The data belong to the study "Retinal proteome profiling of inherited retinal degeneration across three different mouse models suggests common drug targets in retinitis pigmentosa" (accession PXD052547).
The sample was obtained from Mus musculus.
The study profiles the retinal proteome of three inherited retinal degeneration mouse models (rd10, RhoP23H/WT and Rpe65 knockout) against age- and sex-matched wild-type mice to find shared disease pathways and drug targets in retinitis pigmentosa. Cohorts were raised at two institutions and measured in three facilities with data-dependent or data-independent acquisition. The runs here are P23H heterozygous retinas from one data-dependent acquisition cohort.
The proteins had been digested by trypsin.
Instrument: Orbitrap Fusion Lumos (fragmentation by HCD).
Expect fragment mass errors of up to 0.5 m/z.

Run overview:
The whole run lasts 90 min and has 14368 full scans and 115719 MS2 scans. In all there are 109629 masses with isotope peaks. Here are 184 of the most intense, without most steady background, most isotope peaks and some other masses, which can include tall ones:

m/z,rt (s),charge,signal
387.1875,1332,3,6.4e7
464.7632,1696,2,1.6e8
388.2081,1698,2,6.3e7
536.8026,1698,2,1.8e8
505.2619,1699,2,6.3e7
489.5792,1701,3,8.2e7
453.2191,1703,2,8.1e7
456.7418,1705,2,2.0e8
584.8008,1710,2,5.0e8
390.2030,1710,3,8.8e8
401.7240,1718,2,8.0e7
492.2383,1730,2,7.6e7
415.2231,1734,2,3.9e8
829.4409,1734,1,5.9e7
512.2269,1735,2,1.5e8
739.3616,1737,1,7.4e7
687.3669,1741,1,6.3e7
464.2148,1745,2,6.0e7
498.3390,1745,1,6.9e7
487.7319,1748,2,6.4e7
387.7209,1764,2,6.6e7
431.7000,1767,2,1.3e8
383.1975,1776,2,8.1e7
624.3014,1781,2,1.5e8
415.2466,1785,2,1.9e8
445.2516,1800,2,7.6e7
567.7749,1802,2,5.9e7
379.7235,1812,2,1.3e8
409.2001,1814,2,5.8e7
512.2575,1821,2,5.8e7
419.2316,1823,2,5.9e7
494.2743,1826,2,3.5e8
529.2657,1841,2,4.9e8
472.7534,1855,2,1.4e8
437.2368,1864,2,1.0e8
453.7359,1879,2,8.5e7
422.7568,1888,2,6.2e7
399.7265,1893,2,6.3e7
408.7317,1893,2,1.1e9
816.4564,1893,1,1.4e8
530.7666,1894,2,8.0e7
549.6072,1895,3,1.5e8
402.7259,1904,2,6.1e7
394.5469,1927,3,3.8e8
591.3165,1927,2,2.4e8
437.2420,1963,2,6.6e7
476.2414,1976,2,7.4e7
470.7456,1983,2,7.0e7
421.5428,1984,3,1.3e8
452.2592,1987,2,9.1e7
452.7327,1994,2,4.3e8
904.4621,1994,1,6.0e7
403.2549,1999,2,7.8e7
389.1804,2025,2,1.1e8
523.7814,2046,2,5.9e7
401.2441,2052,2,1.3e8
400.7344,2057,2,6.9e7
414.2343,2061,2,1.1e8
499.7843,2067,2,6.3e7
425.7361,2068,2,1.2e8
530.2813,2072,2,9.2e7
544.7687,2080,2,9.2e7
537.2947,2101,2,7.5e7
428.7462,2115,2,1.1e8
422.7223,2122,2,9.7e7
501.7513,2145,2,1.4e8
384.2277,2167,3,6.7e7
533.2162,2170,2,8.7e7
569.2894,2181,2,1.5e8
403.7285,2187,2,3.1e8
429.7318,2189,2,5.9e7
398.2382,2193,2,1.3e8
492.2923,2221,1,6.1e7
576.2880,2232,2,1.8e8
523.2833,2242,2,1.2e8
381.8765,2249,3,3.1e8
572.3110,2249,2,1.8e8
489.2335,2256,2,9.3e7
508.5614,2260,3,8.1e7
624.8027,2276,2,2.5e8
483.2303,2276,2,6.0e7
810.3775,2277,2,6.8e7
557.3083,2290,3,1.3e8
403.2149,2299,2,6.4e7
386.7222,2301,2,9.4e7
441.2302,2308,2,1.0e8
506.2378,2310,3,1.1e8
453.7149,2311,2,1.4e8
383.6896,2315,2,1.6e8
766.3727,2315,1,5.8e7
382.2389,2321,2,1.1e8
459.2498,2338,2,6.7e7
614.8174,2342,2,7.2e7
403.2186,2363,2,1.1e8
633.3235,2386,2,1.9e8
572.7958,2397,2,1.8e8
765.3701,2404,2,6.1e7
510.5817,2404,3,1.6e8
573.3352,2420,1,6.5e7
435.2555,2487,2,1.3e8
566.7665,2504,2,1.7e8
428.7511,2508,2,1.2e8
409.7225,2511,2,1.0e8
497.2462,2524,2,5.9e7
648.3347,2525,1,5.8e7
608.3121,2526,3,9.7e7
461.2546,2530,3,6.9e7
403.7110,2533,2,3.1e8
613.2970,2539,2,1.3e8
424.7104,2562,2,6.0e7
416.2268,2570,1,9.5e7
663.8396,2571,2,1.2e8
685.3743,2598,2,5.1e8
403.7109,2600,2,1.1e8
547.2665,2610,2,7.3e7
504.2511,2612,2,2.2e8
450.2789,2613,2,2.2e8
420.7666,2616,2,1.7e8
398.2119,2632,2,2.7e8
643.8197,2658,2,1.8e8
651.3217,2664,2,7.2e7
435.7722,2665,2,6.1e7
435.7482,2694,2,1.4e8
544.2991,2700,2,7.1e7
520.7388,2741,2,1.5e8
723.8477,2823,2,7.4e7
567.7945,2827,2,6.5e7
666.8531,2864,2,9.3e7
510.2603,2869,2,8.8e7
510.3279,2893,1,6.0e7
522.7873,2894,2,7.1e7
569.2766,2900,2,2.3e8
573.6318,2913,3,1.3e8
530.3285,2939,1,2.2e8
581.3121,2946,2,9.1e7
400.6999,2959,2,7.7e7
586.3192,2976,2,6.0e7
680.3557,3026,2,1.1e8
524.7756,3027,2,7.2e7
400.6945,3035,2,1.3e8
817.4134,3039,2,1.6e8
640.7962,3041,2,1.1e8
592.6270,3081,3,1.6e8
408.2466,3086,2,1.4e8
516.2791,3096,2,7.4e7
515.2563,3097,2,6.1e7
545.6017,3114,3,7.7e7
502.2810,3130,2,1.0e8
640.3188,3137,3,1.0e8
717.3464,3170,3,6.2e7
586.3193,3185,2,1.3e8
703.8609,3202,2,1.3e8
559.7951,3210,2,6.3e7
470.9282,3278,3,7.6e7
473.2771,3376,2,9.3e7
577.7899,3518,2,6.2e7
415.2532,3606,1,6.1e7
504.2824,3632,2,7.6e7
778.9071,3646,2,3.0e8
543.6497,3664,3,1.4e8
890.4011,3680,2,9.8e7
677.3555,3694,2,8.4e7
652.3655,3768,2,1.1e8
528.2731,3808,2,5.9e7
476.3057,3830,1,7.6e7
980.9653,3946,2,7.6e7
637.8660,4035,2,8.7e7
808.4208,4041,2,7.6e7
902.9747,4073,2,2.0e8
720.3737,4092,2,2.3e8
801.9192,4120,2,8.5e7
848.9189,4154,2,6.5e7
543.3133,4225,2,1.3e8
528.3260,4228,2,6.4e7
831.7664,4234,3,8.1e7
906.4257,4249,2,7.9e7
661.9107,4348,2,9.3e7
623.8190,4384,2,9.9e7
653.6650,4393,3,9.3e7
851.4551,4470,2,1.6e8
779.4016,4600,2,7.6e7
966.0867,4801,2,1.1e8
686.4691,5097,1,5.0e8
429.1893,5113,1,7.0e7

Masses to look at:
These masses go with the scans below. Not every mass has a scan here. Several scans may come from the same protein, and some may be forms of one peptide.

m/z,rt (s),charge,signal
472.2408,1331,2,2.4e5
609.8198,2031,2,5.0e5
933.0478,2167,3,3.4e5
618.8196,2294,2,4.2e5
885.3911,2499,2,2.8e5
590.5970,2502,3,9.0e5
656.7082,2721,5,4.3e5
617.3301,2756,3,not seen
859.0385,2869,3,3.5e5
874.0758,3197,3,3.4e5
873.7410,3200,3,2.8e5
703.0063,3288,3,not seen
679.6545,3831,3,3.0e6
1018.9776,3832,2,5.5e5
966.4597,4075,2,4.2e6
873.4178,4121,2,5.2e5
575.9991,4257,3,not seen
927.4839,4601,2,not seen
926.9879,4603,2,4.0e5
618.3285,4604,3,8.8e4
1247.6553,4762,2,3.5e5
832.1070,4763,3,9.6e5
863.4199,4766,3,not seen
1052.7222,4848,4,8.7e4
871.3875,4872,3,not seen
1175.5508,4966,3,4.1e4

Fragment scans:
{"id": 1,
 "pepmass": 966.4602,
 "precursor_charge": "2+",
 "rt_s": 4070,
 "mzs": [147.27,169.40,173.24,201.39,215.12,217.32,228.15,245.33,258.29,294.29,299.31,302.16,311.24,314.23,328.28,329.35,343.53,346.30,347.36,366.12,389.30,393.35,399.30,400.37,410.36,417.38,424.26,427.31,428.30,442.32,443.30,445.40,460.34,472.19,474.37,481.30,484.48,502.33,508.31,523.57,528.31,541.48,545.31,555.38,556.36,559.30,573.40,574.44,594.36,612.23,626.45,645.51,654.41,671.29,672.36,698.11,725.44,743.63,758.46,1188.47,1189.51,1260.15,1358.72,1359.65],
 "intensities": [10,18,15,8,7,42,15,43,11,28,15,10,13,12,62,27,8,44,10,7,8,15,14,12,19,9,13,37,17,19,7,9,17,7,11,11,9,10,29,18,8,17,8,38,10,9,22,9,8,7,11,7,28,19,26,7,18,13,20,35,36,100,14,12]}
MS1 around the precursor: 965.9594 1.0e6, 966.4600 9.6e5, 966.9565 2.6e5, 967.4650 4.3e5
Suggested sequence: no reliable match

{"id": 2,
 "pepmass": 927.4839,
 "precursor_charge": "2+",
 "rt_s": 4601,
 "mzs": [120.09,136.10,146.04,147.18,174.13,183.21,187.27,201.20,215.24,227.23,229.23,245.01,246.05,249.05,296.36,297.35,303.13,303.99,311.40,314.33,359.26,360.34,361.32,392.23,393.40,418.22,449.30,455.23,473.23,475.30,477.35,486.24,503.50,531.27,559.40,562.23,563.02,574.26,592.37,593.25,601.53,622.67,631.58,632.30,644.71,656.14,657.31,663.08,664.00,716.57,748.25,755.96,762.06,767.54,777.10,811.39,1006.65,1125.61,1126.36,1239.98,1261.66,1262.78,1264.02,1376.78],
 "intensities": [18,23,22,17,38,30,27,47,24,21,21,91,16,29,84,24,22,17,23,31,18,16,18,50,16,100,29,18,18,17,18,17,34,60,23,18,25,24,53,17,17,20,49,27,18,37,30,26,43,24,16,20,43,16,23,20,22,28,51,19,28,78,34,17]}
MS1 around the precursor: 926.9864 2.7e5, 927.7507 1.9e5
Suggested sequence: VTLYDPMSGILTSVQTK selected as M+1 (prob. 0.35); else VTLYDPMSGILTSVQ[Deamidated]TK (prob. 0.30)
The 1 Da shift has two readings: isotope or deamidation.
From: E3 ubiquitin-protein ligase NEDD4 (Nedd4, P46935), if the peptide is right
Fragment ions (top candidate): 475.30 (y4); 562.23 (y5); 1261.66 (y12); 631.58 (y12++); 1376.78 (y13); 201.20 (b2); 314.33 (b3); 477.35 (b4); 592.37 (b5); 359.26 (y3-NH3); 183.21 (b2-H2O); 296.36 (b3-H2O); 574.26 (b5-H2O); 449.30 (a4); 136.10 (Imm-Y); 593.25 (b5 isotope)

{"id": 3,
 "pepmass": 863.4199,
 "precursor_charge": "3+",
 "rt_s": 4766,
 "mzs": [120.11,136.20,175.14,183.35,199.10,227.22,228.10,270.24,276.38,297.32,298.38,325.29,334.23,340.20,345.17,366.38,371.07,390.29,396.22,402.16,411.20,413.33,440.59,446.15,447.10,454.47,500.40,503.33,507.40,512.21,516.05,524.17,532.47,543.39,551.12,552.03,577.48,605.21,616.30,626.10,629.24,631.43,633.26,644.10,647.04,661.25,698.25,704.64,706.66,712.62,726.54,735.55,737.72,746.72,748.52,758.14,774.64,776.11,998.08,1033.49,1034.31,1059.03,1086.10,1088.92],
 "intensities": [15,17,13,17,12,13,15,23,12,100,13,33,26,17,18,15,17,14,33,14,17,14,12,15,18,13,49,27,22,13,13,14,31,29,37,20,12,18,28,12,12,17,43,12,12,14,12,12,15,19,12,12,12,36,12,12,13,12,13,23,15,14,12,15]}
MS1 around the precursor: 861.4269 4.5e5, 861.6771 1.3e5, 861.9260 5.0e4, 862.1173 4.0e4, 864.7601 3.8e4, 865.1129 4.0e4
Suggested sequence: [Acetyl]-ANPAQPPLQDPGSTSPLELPEMEK (prob. 0.90)
From: Trafficking regulator of GLUT4 1 (Trarg1, Q8C838)
Fragment ions: 276.38 (y2); 633.26 (y5); 746.72 (y6); 543.39 (y9++); 758.14 (y14++); 1033.49 (y19++); 228.10 (b2); 325.29 (b3); 396.22 (b4); 524.17 (b5); 616.30 (y5-NH3); 297.32 (a3)

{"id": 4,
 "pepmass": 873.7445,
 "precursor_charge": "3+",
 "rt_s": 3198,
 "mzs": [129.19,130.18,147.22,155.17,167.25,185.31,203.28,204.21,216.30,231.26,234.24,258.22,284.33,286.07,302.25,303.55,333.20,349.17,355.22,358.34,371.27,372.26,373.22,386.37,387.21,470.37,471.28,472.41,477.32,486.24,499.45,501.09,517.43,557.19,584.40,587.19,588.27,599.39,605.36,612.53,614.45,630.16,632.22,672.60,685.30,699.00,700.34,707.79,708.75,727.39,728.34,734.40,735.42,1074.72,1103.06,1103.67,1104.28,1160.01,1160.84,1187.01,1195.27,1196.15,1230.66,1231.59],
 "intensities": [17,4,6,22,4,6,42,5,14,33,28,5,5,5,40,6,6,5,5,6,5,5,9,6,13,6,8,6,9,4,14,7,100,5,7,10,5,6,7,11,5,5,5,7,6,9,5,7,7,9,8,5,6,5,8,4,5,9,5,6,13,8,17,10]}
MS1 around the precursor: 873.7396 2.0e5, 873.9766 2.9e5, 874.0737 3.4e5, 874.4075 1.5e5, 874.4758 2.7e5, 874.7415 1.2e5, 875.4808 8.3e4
Suggested sequence: VMALGDLSKPSEDAVEENEQQDSK (prob. 0.99)
From: Sodium/potassium/calcium exchanger 1 (Slc24a1, Q91WD8)
Fragment ions: 147.22 (y1); 234.24 (y2); 349.17 (y3); 477.32 (y4); 605.36 (y5); 734.40 (y6); 1074.72 (y19++); 1103.06 (y20++); 1160.01 (y21++); 1195.27 (y22++); 231.26 (b2); 302.25 (b3); 700.34 (b7); 129.19 (y1-H2O); 216.30 (y2-H2O); 699.00 (b14-H2O++); 203.28 (a2)

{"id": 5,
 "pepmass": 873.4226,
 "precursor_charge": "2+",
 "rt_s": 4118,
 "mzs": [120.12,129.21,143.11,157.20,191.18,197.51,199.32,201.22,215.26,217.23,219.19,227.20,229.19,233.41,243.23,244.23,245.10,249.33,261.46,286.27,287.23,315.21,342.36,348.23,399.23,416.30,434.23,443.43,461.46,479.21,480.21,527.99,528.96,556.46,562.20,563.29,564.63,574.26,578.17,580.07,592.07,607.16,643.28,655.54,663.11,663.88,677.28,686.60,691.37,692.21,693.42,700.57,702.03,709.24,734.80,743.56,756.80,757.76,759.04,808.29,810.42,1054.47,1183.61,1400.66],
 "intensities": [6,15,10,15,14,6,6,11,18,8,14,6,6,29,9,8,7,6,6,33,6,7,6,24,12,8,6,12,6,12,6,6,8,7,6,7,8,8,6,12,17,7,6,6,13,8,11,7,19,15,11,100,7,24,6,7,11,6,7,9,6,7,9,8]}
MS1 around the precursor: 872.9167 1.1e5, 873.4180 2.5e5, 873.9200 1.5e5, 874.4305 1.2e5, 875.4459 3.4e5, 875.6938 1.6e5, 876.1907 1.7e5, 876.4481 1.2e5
Suggested sequence: GVEIYEPFFTQGETK selected as M+1 (prob. 0.90)
From: MAM domain-containing glycosylphosphatidylinositol anchor protein 2 (Mdga2, P60755)
Fragment ions: 434.23 (y4); 810.42 (y7); 479.21 (y8++); 527.99 (y9++); 157.20 (b2); 286.27 (b3); 399.23 (b4); 691.37 (b6); 416.30 (y4-H2O); 129.21 (a2 or y1-H2O); 1183.61 (y10 or b10); 120.12 (Imm-F)

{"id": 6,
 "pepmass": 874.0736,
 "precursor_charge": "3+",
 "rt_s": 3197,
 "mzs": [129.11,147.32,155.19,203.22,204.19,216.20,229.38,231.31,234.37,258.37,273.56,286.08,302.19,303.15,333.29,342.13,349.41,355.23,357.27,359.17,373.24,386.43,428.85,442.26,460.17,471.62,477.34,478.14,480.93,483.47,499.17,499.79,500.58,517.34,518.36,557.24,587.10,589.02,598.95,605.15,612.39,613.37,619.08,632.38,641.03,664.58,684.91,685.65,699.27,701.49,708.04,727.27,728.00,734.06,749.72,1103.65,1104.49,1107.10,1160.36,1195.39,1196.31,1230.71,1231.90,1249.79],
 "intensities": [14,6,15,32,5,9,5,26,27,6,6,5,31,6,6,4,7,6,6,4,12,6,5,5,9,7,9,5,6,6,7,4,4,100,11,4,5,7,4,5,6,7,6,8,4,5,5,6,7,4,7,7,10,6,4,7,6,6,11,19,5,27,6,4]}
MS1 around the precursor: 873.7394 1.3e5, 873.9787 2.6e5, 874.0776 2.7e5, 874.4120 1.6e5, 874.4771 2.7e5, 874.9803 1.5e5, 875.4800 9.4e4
Compared with scan 4, this peptide measures about 0.99 Da heavier. The peaks in common include scan 4's b2, b3, y1, y2, y3, y4 and y21++.
Suggested sequence: VMALGDLSKPSEDAVEEN[Deamidated]EQQDSK (prob. 0.65); else VMALGDLSKPSEDAVEENEQQDSK selected as M+1 (prob. 0.20)
The 1 Da shift has two readings: isotope or deamidation.
From: Sodium/potassium/calcium exchanger 1 (Slc24a1, Q91WD8)
Fragment ions (top candidate): 147.32 (y1); 234.37 (y2); 349.41 (y3); 477.34 (y4); 1103.65 (y20++); 1160.36 (y21++); 231.31 (b2); 302.19 (b3); 708.04 (b14++); 129.11 (y1-H2O); 216.20 (y2-H2O); 203.22 (a2)

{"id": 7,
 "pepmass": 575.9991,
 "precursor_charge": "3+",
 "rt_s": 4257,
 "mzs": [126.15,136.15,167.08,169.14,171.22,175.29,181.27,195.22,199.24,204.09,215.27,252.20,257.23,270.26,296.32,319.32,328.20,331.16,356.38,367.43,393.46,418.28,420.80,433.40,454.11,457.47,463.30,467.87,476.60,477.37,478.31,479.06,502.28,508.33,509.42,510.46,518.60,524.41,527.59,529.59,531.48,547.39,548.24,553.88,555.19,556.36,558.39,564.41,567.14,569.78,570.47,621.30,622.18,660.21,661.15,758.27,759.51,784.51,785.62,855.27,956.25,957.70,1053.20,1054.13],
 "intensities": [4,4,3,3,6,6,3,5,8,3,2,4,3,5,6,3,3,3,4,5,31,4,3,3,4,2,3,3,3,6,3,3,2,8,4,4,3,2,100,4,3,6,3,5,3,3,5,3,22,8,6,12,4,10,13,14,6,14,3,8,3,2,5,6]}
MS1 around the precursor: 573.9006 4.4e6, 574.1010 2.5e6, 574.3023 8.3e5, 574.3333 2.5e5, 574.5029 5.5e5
Suggested sequence: no peptide assigned

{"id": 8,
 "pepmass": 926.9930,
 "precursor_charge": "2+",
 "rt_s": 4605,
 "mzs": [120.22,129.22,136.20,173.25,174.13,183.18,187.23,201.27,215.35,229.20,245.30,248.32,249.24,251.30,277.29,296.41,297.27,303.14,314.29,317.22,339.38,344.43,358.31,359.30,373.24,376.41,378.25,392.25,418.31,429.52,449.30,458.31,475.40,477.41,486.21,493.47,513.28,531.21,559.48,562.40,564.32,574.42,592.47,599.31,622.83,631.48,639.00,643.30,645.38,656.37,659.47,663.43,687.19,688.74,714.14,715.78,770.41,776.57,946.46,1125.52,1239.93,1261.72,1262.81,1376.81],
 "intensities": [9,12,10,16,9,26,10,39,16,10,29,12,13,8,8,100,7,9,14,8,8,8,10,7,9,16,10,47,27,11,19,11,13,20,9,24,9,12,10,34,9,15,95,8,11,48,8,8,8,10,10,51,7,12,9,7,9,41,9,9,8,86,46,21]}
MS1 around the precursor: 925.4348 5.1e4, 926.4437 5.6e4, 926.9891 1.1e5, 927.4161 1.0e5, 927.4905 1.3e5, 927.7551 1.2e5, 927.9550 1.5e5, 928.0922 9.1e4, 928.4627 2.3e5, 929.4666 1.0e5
Suggested sequence: VTLYDPMSGILTSVQTK (prob. 0.99)
From: E3 ubiquitin-protein ligase NEDD4 (Nedd4, P46935)
Fragment ions: 248.32 (y2); 376.41 (y3); 475.40 (y4); 562.40 (y5); 663.43 (y6); 776.57 (y7); 1261.72 (y12); 631.48 (y12++); 1376.81 (y13); 770.41 (y14++); 201.27 (b2); 314.29 (b3); 477.41 (b4); 592.47 (b5); 129.22 (y1-H2O); 358.31 (y3-H2O); 458.31 (y4-NH3); 645.38 (y6-H2O); 183.18 (b2-H2O); 296.41 (b3-H2O); 574.42 (b5-H2O); 946.46 (b9-H2O); 173.25 (a2); 449.30 (a4); 564.32 (a5); 136.20 (Imm-Y); 1262.81 (y12 isotope)

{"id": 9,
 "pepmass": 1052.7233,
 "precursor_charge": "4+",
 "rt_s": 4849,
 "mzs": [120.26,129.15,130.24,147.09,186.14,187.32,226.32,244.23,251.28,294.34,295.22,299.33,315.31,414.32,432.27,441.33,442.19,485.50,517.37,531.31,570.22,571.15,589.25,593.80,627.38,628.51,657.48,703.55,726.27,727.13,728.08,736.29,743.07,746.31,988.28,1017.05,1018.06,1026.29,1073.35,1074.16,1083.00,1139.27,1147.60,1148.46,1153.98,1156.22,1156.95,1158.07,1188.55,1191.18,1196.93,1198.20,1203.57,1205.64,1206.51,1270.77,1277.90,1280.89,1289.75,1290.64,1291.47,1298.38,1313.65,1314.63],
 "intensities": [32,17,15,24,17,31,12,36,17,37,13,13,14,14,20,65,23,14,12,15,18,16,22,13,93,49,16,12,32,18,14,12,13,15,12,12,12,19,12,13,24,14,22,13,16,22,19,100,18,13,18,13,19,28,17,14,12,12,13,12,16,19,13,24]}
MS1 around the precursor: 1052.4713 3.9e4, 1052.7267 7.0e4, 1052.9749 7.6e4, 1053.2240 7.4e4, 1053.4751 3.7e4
Suggested sequence: DYGPRPDADSESDNSDNNTIFVQGLGEGVSTDQVGEFFK selected as M+1 (prob. 0.45); else DYGPRPDADSESDNSDN[Deamidated]NTIFVQGLGEGVSTDQVGEFFK (prob. 0.10); else DYGPRPDADSESDN[Deamidated]SDNNTIFVQGLGEGVSTDQVGEFFK (prob. 0.10); else DYGPRPDADSESDNSDNN[Deamidated]TIFVQGLGEGVSTDQVGEFFK (prob. 0.10)
From: TAF15 RNA polymerase II, TATA box binding protein (TBP)-associated factor (Taf15, Q8BQ46), if the peptide is right
Fragment ions (top candidate): 147.09 (y1); 294.34 (y2); 441.33 (y3); 570.22 (y4); 627.38 (y5); 726.27 (y6); 1313.65 (y12); 657.48 (y12++); 1291.47 (y36+++); 589.25 (b5); 1203.57 (b11); 703.55 (b13++); 1026.29 (b19++); 1156.22 (b21++); 1205.64 (b22++); 1298.38 (b24++); 129.15 (y1-H2O); 1017.05 (b19-H2O++); 251.28 (a2); 485.50 (y8++ or b9-H2O++); 120.26 (Imm-F); 442.19 (y3 isotope); 628.51 (y5 isotope); 727.13 (y6 isotope)

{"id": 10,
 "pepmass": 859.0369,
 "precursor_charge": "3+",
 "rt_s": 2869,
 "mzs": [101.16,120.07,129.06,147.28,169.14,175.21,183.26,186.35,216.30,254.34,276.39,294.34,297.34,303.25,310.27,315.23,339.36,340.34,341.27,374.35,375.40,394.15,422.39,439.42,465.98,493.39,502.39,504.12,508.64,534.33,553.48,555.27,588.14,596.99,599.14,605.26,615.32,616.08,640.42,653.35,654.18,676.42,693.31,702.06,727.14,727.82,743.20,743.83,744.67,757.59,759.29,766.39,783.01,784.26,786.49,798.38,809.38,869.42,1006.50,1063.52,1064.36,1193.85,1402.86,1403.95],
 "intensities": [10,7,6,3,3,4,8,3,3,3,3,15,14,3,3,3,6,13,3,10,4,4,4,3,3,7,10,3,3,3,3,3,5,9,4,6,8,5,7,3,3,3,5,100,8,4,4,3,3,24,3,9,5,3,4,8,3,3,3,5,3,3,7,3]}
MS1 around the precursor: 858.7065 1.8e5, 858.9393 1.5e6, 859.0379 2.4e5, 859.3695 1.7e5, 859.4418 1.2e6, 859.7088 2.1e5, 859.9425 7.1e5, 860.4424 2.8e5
Suggested sequence: RPSPDDDLTDEDNDDMQLQAQR selected as M+1 (prob. 0.60); else RPSPDDDLTDEDN[Deamidated]DDMQLQAQR (prob. 0.10); else RPSPDDDLTDEDNDDMQ[Deamidated]LQAQR (prob. 0.10)
From: E3 ubiquitin-protein ligase NEDD4 (Nedd4, P46935)
Fragment ions (top candidate): 175.21 (y1); 303.25 (y2); 374.35 (y3); 502.39 (y4); 615.32 (y5); 254.34 (b2); 553.48 (b5); 766.39 (b7-NH3)

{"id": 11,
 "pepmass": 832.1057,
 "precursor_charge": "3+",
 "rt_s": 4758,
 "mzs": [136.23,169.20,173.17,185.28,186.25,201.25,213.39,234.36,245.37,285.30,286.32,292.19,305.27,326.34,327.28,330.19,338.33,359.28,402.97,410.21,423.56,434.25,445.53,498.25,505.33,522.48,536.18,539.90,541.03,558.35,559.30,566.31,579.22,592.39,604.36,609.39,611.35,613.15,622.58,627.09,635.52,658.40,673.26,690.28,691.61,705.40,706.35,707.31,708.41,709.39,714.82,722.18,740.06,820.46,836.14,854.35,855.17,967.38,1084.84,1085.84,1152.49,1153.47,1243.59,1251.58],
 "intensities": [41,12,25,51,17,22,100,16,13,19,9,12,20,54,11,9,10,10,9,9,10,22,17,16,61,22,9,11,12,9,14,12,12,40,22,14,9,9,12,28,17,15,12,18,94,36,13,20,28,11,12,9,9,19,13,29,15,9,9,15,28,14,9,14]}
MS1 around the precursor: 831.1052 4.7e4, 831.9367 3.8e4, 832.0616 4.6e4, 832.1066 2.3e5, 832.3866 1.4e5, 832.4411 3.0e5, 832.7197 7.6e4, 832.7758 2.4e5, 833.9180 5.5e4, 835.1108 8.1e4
Suggested sequence: VILPVSVDEYQVGQLYSVAEASK (prob. 0.99)
From: Phosphatidylinositol transfer protein alpha isoform (Pitpna, P53810)
Fragment ions: 234.36 (y2); 305.27 (y3); 434.25 (y4); 505.33 (y5); 604.36 (y6); 854.35 (y8); 967.38 (y9); 1152.49 (y11); 1251.58 (y12); 213.39 (b2); 326.34 (b3); 423.56 (b4); 522.48 (b5); 609.39 (b6); 708.41 (b7); 1243.59 (b11); 622.58 (b11++); 185.28 (a2); 691.61 (y7 or b13-H2O++); 136.23 (Imm-Y); 709.39 (b7 isotope); 855.17 (y8 isotope); 1153.47 (y11 isotope)

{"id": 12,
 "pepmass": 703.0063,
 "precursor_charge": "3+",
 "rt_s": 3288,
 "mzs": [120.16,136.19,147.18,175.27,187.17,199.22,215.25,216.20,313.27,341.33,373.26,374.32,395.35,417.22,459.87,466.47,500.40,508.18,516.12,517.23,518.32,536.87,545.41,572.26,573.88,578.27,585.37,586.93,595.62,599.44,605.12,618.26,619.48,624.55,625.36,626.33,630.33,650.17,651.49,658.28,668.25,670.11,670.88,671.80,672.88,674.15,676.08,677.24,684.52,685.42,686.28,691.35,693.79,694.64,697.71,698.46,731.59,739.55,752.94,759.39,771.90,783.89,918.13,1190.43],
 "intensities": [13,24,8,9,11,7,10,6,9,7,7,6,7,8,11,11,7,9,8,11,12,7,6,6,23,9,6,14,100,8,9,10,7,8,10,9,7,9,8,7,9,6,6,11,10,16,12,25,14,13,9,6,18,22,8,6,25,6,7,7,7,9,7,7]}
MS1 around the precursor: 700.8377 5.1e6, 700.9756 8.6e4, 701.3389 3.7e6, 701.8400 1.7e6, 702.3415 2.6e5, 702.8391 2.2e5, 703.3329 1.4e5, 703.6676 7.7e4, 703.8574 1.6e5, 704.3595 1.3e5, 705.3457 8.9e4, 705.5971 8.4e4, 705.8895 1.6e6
Suggested sequence: unidentified

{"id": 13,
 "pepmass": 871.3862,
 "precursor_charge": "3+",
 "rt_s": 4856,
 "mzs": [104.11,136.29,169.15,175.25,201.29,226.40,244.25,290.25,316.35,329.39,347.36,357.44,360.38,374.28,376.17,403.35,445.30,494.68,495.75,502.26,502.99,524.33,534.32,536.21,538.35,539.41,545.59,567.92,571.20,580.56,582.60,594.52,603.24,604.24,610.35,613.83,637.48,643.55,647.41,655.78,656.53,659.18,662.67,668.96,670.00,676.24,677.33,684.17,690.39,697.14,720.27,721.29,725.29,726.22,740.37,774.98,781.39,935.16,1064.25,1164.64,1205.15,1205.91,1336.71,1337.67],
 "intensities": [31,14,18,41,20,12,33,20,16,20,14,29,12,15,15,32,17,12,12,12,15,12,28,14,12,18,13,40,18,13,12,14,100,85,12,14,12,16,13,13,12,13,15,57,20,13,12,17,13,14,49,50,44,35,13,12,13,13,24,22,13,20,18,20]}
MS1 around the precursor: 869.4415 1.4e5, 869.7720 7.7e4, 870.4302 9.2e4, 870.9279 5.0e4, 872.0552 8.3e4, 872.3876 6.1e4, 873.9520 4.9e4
Suggested sequence: ELHDM[Oxidation]FVDMAMLVESQGEMIDR (prob. 0.85); else ELHDMFVDM[Oxidation]AMLVESQGEMIDR (prob. 0.15)
Same sequence; the site is what is uncertain.
From: Syntaxin-1B (Stx1b, P61264)
Fragment ions (top candidate): 175.25 (y1); 290.25 (y2); 403.35 (y3); 534.32 (y4); 720.27 (y6); 582.60 (y10++); 502.26 (b8++); 567.92 (b9++); 603.24 (b10++); 1336.71 (b11); 668.96 (b11++); 725.29 (b12++); 774.98 (b13++); 104.11 (Imm-M)

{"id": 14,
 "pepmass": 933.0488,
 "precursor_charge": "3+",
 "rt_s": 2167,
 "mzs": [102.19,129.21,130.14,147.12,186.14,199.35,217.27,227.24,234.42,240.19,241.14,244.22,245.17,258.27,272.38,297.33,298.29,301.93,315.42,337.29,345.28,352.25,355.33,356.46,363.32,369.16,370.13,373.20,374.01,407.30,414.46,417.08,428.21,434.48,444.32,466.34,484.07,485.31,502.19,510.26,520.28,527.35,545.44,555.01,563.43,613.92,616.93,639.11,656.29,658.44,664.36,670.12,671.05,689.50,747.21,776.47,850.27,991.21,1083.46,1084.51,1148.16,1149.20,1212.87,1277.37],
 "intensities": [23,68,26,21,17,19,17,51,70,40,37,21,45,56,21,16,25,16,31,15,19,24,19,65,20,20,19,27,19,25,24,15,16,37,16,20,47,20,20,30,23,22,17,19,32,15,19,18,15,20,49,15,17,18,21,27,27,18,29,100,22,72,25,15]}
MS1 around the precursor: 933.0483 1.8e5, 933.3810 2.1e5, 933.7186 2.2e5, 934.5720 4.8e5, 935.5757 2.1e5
Suggested sequence: EDEQEGETEAEGKEEQEGETEAESK (prob. 0.99)
From: Sodium/potassium/calcium exchanger 1 (Slc24a1, Q91WD8)
Fragment ions: 147.12 (y1); 234.42 (y2); 363.32 (y3); 434.48 (y4); 563.43 (y5); 664.36 (y6); 850.27 (y8); 991.21 (y18++); 1212.87 (y22++); 1277.37 (y23++); 245.17 (b2); 502.19 (b4); 129.21 (y1-H2O); 227.24 (b2-H2O); 102.19 (a1); 217.27 (a2 or y2-NH3)

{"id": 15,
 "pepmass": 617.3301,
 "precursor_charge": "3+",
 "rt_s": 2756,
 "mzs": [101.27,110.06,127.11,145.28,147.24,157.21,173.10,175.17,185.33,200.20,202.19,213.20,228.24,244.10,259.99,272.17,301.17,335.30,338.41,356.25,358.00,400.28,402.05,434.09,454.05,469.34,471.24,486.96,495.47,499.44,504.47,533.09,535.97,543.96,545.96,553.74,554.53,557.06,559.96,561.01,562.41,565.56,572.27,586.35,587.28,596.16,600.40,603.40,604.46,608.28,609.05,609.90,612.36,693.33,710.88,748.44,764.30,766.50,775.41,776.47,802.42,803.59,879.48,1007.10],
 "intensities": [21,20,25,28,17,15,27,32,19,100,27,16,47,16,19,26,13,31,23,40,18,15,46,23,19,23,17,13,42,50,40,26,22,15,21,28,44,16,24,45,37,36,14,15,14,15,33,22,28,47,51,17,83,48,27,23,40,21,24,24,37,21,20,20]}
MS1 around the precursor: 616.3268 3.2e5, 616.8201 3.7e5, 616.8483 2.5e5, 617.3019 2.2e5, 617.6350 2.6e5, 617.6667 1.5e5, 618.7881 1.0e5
Suggested sequence: YRAIFLPQLPRC[Carbamidomethyl]STAG (prob. 0.90)
From: Isoform Gamma of E3 ubiquitin-protein ligase TRIM34A (Trim34a, Q99PP6-3)
Fragment ions: 147.24 (y2); 335.30 (y4); 748.44 (y7); 543.96 (y10++); 504.47 (b4); 802.42 (b13++); 600.40 (y11++ or b10++)

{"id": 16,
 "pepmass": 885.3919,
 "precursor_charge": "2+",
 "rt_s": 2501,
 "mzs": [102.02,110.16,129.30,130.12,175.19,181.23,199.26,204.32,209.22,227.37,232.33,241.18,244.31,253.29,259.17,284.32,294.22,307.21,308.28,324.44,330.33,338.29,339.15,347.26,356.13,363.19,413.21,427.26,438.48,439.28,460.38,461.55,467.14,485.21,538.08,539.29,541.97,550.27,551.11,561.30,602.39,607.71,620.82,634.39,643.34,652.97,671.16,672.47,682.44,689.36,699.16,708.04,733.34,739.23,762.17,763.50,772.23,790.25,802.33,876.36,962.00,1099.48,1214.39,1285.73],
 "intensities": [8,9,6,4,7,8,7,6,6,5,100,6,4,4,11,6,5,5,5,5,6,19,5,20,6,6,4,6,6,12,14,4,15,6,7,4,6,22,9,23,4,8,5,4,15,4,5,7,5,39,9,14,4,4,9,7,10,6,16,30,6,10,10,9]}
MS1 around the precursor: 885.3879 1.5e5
Suggested sequence: EPEEADHC[Carbamidomethyl]IQTLDGR (prob. 0.99)
From: 17S U2 SnRNP complex component HTATSF1 (Htatsf1, Q8BGC0)
Fragment ions: 175.19 (y1); 232.33 (y2); 347.26 (y3); 460.38 (y4); 561.30 (y5); 689.36 (y6); 802.33 (y7); 1099.48 (y9); 550.27 (y9++); 1214.39 (y10); 1285.73 (y11); 708.04 (y12++); 772.23 (y13++); 356.13 (b3); 485.21 (b4); 671.16 (b6); 672.47 (y6-NH3); 209.22 (b2-H2O); 338.29 (b3-H2O); 467.14 (b4-H2O); 538.08 (b5-H2O); 790.25 (b7-H2O); 102.02 (a1); 199.26 (a2); 643.34 (a6 or y11++); 876.36 (p-H2O++); 110.16 (Imm-H); 461.55 (y4 isotope)

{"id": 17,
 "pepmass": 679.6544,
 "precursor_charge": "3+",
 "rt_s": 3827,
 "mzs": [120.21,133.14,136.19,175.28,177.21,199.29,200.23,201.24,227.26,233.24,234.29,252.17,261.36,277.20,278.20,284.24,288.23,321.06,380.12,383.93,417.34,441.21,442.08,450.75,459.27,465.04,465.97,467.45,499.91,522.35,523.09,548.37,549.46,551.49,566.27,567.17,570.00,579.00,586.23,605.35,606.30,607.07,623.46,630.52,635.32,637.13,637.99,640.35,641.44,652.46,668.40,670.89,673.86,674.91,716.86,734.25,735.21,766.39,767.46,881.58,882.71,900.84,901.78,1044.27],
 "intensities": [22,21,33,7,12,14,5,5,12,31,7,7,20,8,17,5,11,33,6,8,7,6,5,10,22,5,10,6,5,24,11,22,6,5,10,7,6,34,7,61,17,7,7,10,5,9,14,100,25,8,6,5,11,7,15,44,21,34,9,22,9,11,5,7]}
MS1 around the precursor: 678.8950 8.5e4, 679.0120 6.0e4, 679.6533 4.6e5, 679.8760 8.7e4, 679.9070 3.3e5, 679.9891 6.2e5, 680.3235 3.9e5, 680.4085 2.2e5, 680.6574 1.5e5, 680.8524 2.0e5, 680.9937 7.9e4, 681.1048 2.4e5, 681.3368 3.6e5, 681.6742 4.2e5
Suggested sequence: NHQSVAEYNIFEGMELR (prob. 0.99)
From: Dihydropyrimidinase-related protein 3 (Dpysl3, Q62188)
Fragment ions: 175.28 (y1); 288.23 (y2); 417.34 (y3); 548.37 (y4); 605.35 (y5); 734.25 (y6); 881.58 (y7); 441.21 (y7++); 252.17 (b2); 380.12 (b3); 566.27 (b5); 766.39 (b7); 383.93 (b7++); 522.35 (b9++); 579.00 (b10++); 652.46 (b11++); 716.86 (b12++); 673.86 (p-H2O+++); 120.21 (Imm-F); 136.19 (Imm-Y); 549.46 (y4 isotope); 606.30 (y5 isotope); 735.21 (y6 isotope); 767.46 (b7 isotope); 882.71 (y7 isotope)

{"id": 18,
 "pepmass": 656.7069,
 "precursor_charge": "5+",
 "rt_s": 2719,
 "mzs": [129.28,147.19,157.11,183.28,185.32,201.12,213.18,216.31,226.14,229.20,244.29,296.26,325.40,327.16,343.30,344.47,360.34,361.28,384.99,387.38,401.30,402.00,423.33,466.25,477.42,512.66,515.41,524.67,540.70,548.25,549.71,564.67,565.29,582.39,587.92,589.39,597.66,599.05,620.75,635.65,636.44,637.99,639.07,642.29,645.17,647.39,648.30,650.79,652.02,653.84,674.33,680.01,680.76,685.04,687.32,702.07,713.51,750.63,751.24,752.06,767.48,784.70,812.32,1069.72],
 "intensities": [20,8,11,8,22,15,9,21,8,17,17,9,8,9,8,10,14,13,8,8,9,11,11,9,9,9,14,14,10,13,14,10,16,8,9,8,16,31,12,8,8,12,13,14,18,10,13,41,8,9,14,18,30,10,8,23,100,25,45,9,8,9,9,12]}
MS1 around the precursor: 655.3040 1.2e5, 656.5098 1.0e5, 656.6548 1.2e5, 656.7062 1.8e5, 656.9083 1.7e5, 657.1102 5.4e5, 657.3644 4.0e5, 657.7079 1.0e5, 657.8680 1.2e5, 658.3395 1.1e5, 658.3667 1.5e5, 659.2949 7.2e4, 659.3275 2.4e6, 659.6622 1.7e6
Suggested sequence: NETGGGEGVEVLVNEPYEKDDGEKGQYTHK selected as M+1 (prob. 0.40); else NETGGGEGVEVLVNEPYEKDDGEKGQ[Deamidated]YTHK (prob. 0.25); else NETGGGEGVEVLVN[Deamidated]EPYEKDDGEKGQYTHK (prob. 0.20)
From: Phosphatidylinositol transfer protein alpha isoform (Pitpna, P53810)
Fragment ions (top candidate): 147.19 (y1); 548.25 (y4); 599.05 (y15+++); 402.00 (b4); 645.17 (b7); 702.07 (b8); 226.14 (b2-H2O); 327.16 (b3-H2O); 384.99 (y3 or b4-NH3)

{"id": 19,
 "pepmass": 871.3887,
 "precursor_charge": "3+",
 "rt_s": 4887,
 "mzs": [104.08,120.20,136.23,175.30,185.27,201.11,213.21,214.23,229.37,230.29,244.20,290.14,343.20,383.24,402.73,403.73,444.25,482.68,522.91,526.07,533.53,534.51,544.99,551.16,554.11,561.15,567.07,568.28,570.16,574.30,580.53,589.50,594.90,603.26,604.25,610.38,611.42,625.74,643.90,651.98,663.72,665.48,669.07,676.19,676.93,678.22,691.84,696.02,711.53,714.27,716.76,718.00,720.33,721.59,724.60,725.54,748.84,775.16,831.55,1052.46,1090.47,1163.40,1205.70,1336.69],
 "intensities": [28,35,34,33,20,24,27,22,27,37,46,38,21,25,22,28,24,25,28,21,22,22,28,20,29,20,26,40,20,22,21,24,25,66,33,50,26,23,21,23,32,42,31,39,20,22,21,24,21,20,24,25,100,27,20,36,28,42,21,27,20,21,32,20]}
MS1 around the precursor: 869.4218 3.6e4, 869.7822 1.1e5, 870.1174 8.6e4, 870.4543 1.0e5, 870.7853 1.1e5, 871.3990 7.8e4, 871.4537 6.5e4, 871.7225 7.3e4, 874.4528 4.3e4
Same precursor as scan 13. Recurring here: that scan's b10++, b11, b11++, b12++, b13++, y1, y2 and y6.
Suggested sequence: ELHDM[Oxidation]FVDMAMLVESQGEMIDR (prob. 0.70); else ELHDMFVDM[Oxidation]AMLVESQGEMIDR (prob. 0.25)
Same sequence; the site is what is uncertain.
From: Syntaxin-1B (Stx1b, P61264)
Fragment ions (top candidate): 175.30 (y1); 290.14 (y2); 663.72 (y5); 720.33 (y6); 1205.70 (b10); 603.26 (b10++); 1336.69 (b11); 669.07 (b11++); 725.54 (b12++); 775.16 (b13++); 831.55 (y7-NH3); 104.08 (Imm-M); 120.20 (Imm-F)

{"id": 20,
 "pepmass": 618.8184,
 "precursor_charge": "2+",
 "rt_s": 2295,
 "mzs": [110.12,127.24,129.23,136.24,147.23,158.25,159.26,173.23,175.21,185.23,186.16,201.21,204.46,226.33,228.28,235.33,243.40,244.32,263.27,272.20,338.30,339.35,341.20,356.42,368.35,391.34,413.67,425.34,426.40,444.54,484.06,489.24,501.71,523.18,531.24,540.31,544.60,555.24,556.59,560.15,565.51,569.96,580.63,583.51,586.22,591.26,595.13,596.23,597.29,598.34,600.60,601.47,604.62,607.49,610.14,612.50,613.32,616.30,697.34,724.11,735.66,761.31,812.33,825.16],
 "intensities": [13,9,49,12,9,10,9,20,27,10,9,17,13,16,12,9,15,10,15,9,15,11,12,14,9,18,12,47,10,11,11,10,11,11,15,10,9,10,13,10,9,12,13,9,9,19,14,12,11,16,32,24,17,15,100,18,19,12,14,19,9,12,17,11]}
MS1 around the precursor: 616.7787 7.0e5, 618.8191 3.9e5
Suggested sequence: RANILEDSYR (prob. 0.60)
From: E3 ubiquitin-protein ligase NEDD4 (Nedd4, P46935), if the peptide is right
Fragment ions: 175.21 (y1); 338.30 (y2); 425.34 (y3); 540.31 (y4); 228.28 (b2); 697.34 (b6); 129.23 (a1); 610.14 (p-H2O++); 136.24 (Imm-Y); 426.40 (y3 isotope)

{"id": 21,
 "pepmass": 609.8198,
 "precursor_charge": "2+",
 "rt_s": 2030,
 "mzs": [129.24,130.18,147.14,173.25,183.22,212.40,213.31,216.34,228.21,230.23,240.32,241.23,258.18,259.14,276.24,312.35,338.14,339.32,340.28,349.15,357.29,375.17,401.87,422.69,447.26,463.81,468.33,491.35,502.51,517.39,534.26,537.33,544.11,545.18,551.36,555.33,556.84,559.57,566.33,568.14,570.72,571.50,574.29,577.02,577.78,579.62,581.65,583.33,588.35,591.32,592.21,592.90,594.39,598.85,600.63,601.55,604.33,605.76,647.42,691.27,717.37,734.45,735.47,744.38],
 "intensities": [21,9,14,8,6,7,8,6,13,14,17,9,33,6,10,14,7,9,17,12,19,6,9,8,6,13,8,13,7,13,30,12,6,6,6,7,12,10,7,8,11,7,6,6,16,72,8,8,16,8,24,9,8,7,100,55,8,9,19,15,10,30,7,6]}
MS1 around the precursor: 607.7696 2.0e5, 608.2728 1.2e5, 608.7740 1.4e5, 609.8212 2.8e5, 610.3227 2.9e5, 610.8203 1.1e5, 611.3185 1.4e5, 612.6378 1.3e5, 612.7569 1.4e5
Suggested sequence: QEVQSLSK[Carbamyl]EK (prob. 0.90)
From: Dihydropyrimidinase-related protein 3 (Dpysl3, Q62188)
Fragment ions: 147.14 (y1); 276.24 (y2); 447.26 (y3); 534.26 (y4); 647.42 (y5); 734.45 (y6); 258.18 (b2); 357.29 (b3); 717.37 (y6-NH3); 340.28 (b3-NH3); 468.33 (b4-NH3); 555.33 (b5-NH3); 230.23 (a2); 744.38 (a7); 600.63 (p-H2O++); 735.47 (y6 isotope)

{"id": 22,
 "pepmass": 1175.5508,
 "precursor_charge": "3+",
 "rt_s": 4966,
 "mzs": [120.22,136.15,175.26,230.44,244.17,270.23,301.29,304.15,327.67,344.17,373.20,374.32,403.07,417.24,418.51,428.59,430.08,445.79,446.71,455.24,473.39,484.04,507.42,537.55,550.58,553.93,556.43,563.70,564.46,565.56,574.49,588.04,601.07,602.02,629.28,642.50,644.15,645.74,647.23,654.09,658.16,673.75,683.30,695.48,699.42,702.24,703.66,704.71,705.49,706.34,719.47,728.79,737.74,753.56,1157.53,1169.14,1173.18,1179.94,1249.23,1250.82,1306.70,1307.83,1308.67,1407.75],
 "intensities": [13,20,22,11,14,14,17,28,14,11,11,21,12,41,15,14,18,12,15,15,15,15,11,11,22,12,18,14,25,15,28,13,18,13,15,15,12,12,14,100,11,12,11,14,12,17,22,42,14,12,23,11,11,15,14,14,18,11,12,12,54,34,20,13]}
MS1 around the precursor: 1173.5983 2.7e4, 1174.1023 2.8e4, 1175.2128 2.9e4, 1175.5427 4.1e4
Suggested sequence: GTETGQYLAMDTEGLLYGSQTPNEEC[Carbamidomethyl]LFLER selected as M+2 (prob. 0.90)
From: Fibroblast growth factor 1 (Fgf1, P61148)
Fragment ions: 175.26 (y1); 304.15 (y2); 417.24 (y3); 564.46 (y4); 484.04 (y7++); 1306.70 (y10); 654.09 (y10++); 1407.75 (y11); 704.71 (y11++); 574.49 (b6); 1157.53 (b22++); 270.23 (b3-H2O); 556.43 (b6-H2O); 719.47 (b7-H2O); 1169.14 (p-H2O+++); 120.22 (Imm-F); 136.15 (Imm-Y); 1307.83 (y10 isotope)

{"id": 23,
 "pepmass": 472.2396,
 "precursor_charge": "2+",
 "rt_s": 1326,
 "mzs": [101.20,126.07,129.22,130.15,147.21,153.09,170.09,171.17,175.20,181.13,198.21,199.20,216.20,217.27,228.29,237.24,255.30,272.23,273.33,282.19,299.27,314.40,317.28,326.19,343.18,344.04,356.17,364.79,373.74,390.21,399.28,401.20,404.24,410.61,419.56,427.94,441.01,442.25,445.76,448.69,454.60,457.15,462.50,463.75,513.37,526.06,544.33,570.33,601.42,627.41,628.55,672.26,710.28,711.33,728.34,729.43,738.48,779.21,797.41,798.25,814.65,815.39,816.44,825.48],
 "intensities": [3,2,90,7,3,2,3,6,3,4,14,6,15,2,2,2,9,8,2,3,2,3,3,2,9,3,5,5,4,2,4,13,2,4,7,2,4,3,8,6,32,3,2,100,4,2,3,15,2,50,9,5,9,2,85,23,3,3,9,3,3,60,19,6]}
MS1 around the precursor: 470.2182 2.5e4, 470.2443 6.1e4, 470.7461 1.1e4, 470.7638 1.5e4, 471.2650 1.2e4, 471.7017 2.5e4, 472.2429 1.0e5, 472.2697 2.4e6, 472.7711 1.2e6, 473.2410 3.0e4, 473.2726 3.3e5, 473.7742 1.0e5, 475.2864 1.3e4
Suggested sequence: KSTYWMK (prob. 0.98)
From: Zinc finger protein 512 (Znf512, Q69Z99)
Fragment ions: 147.21 (y1); 627.41 (y4); 728.34 (y5); 815.39 (y6); 216.20 (b2); 317.28 (b3); 797.41 (b6); 129.22 (y1-H2O); 710.28 (y5-H2O); 198.21 (b2-H2O); 299.27 (b3-H2O); 101.20 (a1); 628.55 (y4 isotope); 729.43 (y5 isotope); 798.25 (b6 isotope); 816.44 (y6 isotope)

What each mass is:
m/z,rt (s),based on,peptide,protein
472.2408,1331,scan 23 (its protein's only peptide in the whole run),KSTYWMK,Znf512 (rests on one peptide)
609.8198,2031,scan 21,QEVQSLSK[Carbamyl]EK,Dpysl3
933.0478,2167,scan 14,EDEQEGETEAEGKEEQEGETEAESK,Slc24a1
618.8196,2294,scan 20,RANILEDSYR (uncertain),"Nedd4, if the peptide is right"
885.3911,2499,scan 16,EPEEADHC[Carbamidomethyl]IQTLDGR,Htatsf1
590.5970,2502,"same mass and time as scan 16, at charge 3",EPEEADHC[Carbamidomethyl]IQTLDGR,Htatsf1
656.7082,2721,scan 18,NETGGGEGVEVLVNEPYEKDDGEKGQYTHK selected as M+1 (modification uncertain),Pitpna
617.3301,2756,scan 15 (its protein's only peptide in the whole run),YRAIFLPQLPRC[Carbamidomethyl]STAG,Trim34a (rests on one peptide)
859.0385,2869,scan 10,RPSPDDDLTDEDNDDMQLQAQR selected as M+1 (modification uncertain),Nedd4
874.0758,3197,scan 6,VMALGDLSKPSEDAVEEN[Deamidated]EQQDSK (uncertain),Slc24a1
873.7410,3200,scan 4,VMALGDLSKPSEDAVEENEQQDSK,Slc24a1
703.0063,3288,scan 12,unassigned,-
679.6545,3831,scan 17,NHQSVAEYNIFEGMELR,Dpysl3
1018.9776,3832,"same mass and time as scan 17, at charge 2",NHQSVAEYNIFEGMELR,Dpysl3
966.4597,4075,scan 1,unassigned,-
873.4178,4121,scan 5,GVEIYEPFFTQGETK selected as M+1,Mdga2
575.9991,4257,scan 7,unassigned,-
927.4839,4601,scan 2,VTLYDPMSGILTSVQTK selected as M+1 (only a guess),"Nedd4, if the peptide is right"
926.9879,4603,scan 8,VTLYDPMSGILTSVQTK,Nedd4
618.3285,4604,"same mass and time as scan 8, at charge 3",VTLYDPMSGILTSVQTK,Nedd4
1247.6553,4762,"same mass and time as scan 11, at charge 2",VILPVSVDEYQVGQLYSVAEASK,Pitpna
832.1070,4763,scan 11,VILPVSVDEYQVGQLYSVAEASK,Pitpna
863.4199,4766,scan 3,[Acetyl]-ANPAQPPLQDPGSTSPLELPEMEK,Trarg1
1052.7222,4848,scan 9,DYGPRPDADSESDNSDNNTIFVQGLGEGVSTDQVGEFFK selected as M+1 (only a guess),"Taf15, if the peptide is right"
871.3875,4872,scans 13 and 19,ELHDM[Oxidation]FVDMAMLVESQGEMIDR (site uncertain),Stx1b
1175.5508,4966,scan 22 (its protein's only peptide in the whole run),GTETGQYLAMDTEGLLYGSQTPNEEC[Carbamidomethyl]LFLER selected as M+2,Fgf1 (rests on one peptide)

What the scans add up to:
- Scans 4, 6 and 14: 2 peptides of Sodium/potassium/calcium exchanger 1 (Slc24a1, Q91WD8). These scans cover residues 589-612 and 812-836 of its 1130 residues.
- Scans 8 and 10: 2 peptides of E3 ubiquitin-protein ligase NEDD4 (Nedd4, P46935). These scans cover residues 105-121 and 279-300 of its 887 residues. Scans 2 and 20 may belong here too.
- Scans 11 and 18: 2 peptides of Phosphatidylinositol transfer protein alpha isoform (Pitpna, P53810). These scans cover residues 9-61 of its 271 residues.
- Scans 17 and 21: 2 peptides of Dihydropyrimidinase-related protein 3 (Dpysl3, Q62188). These scans cover residues 150-159 and 424-440 of its 570 residues.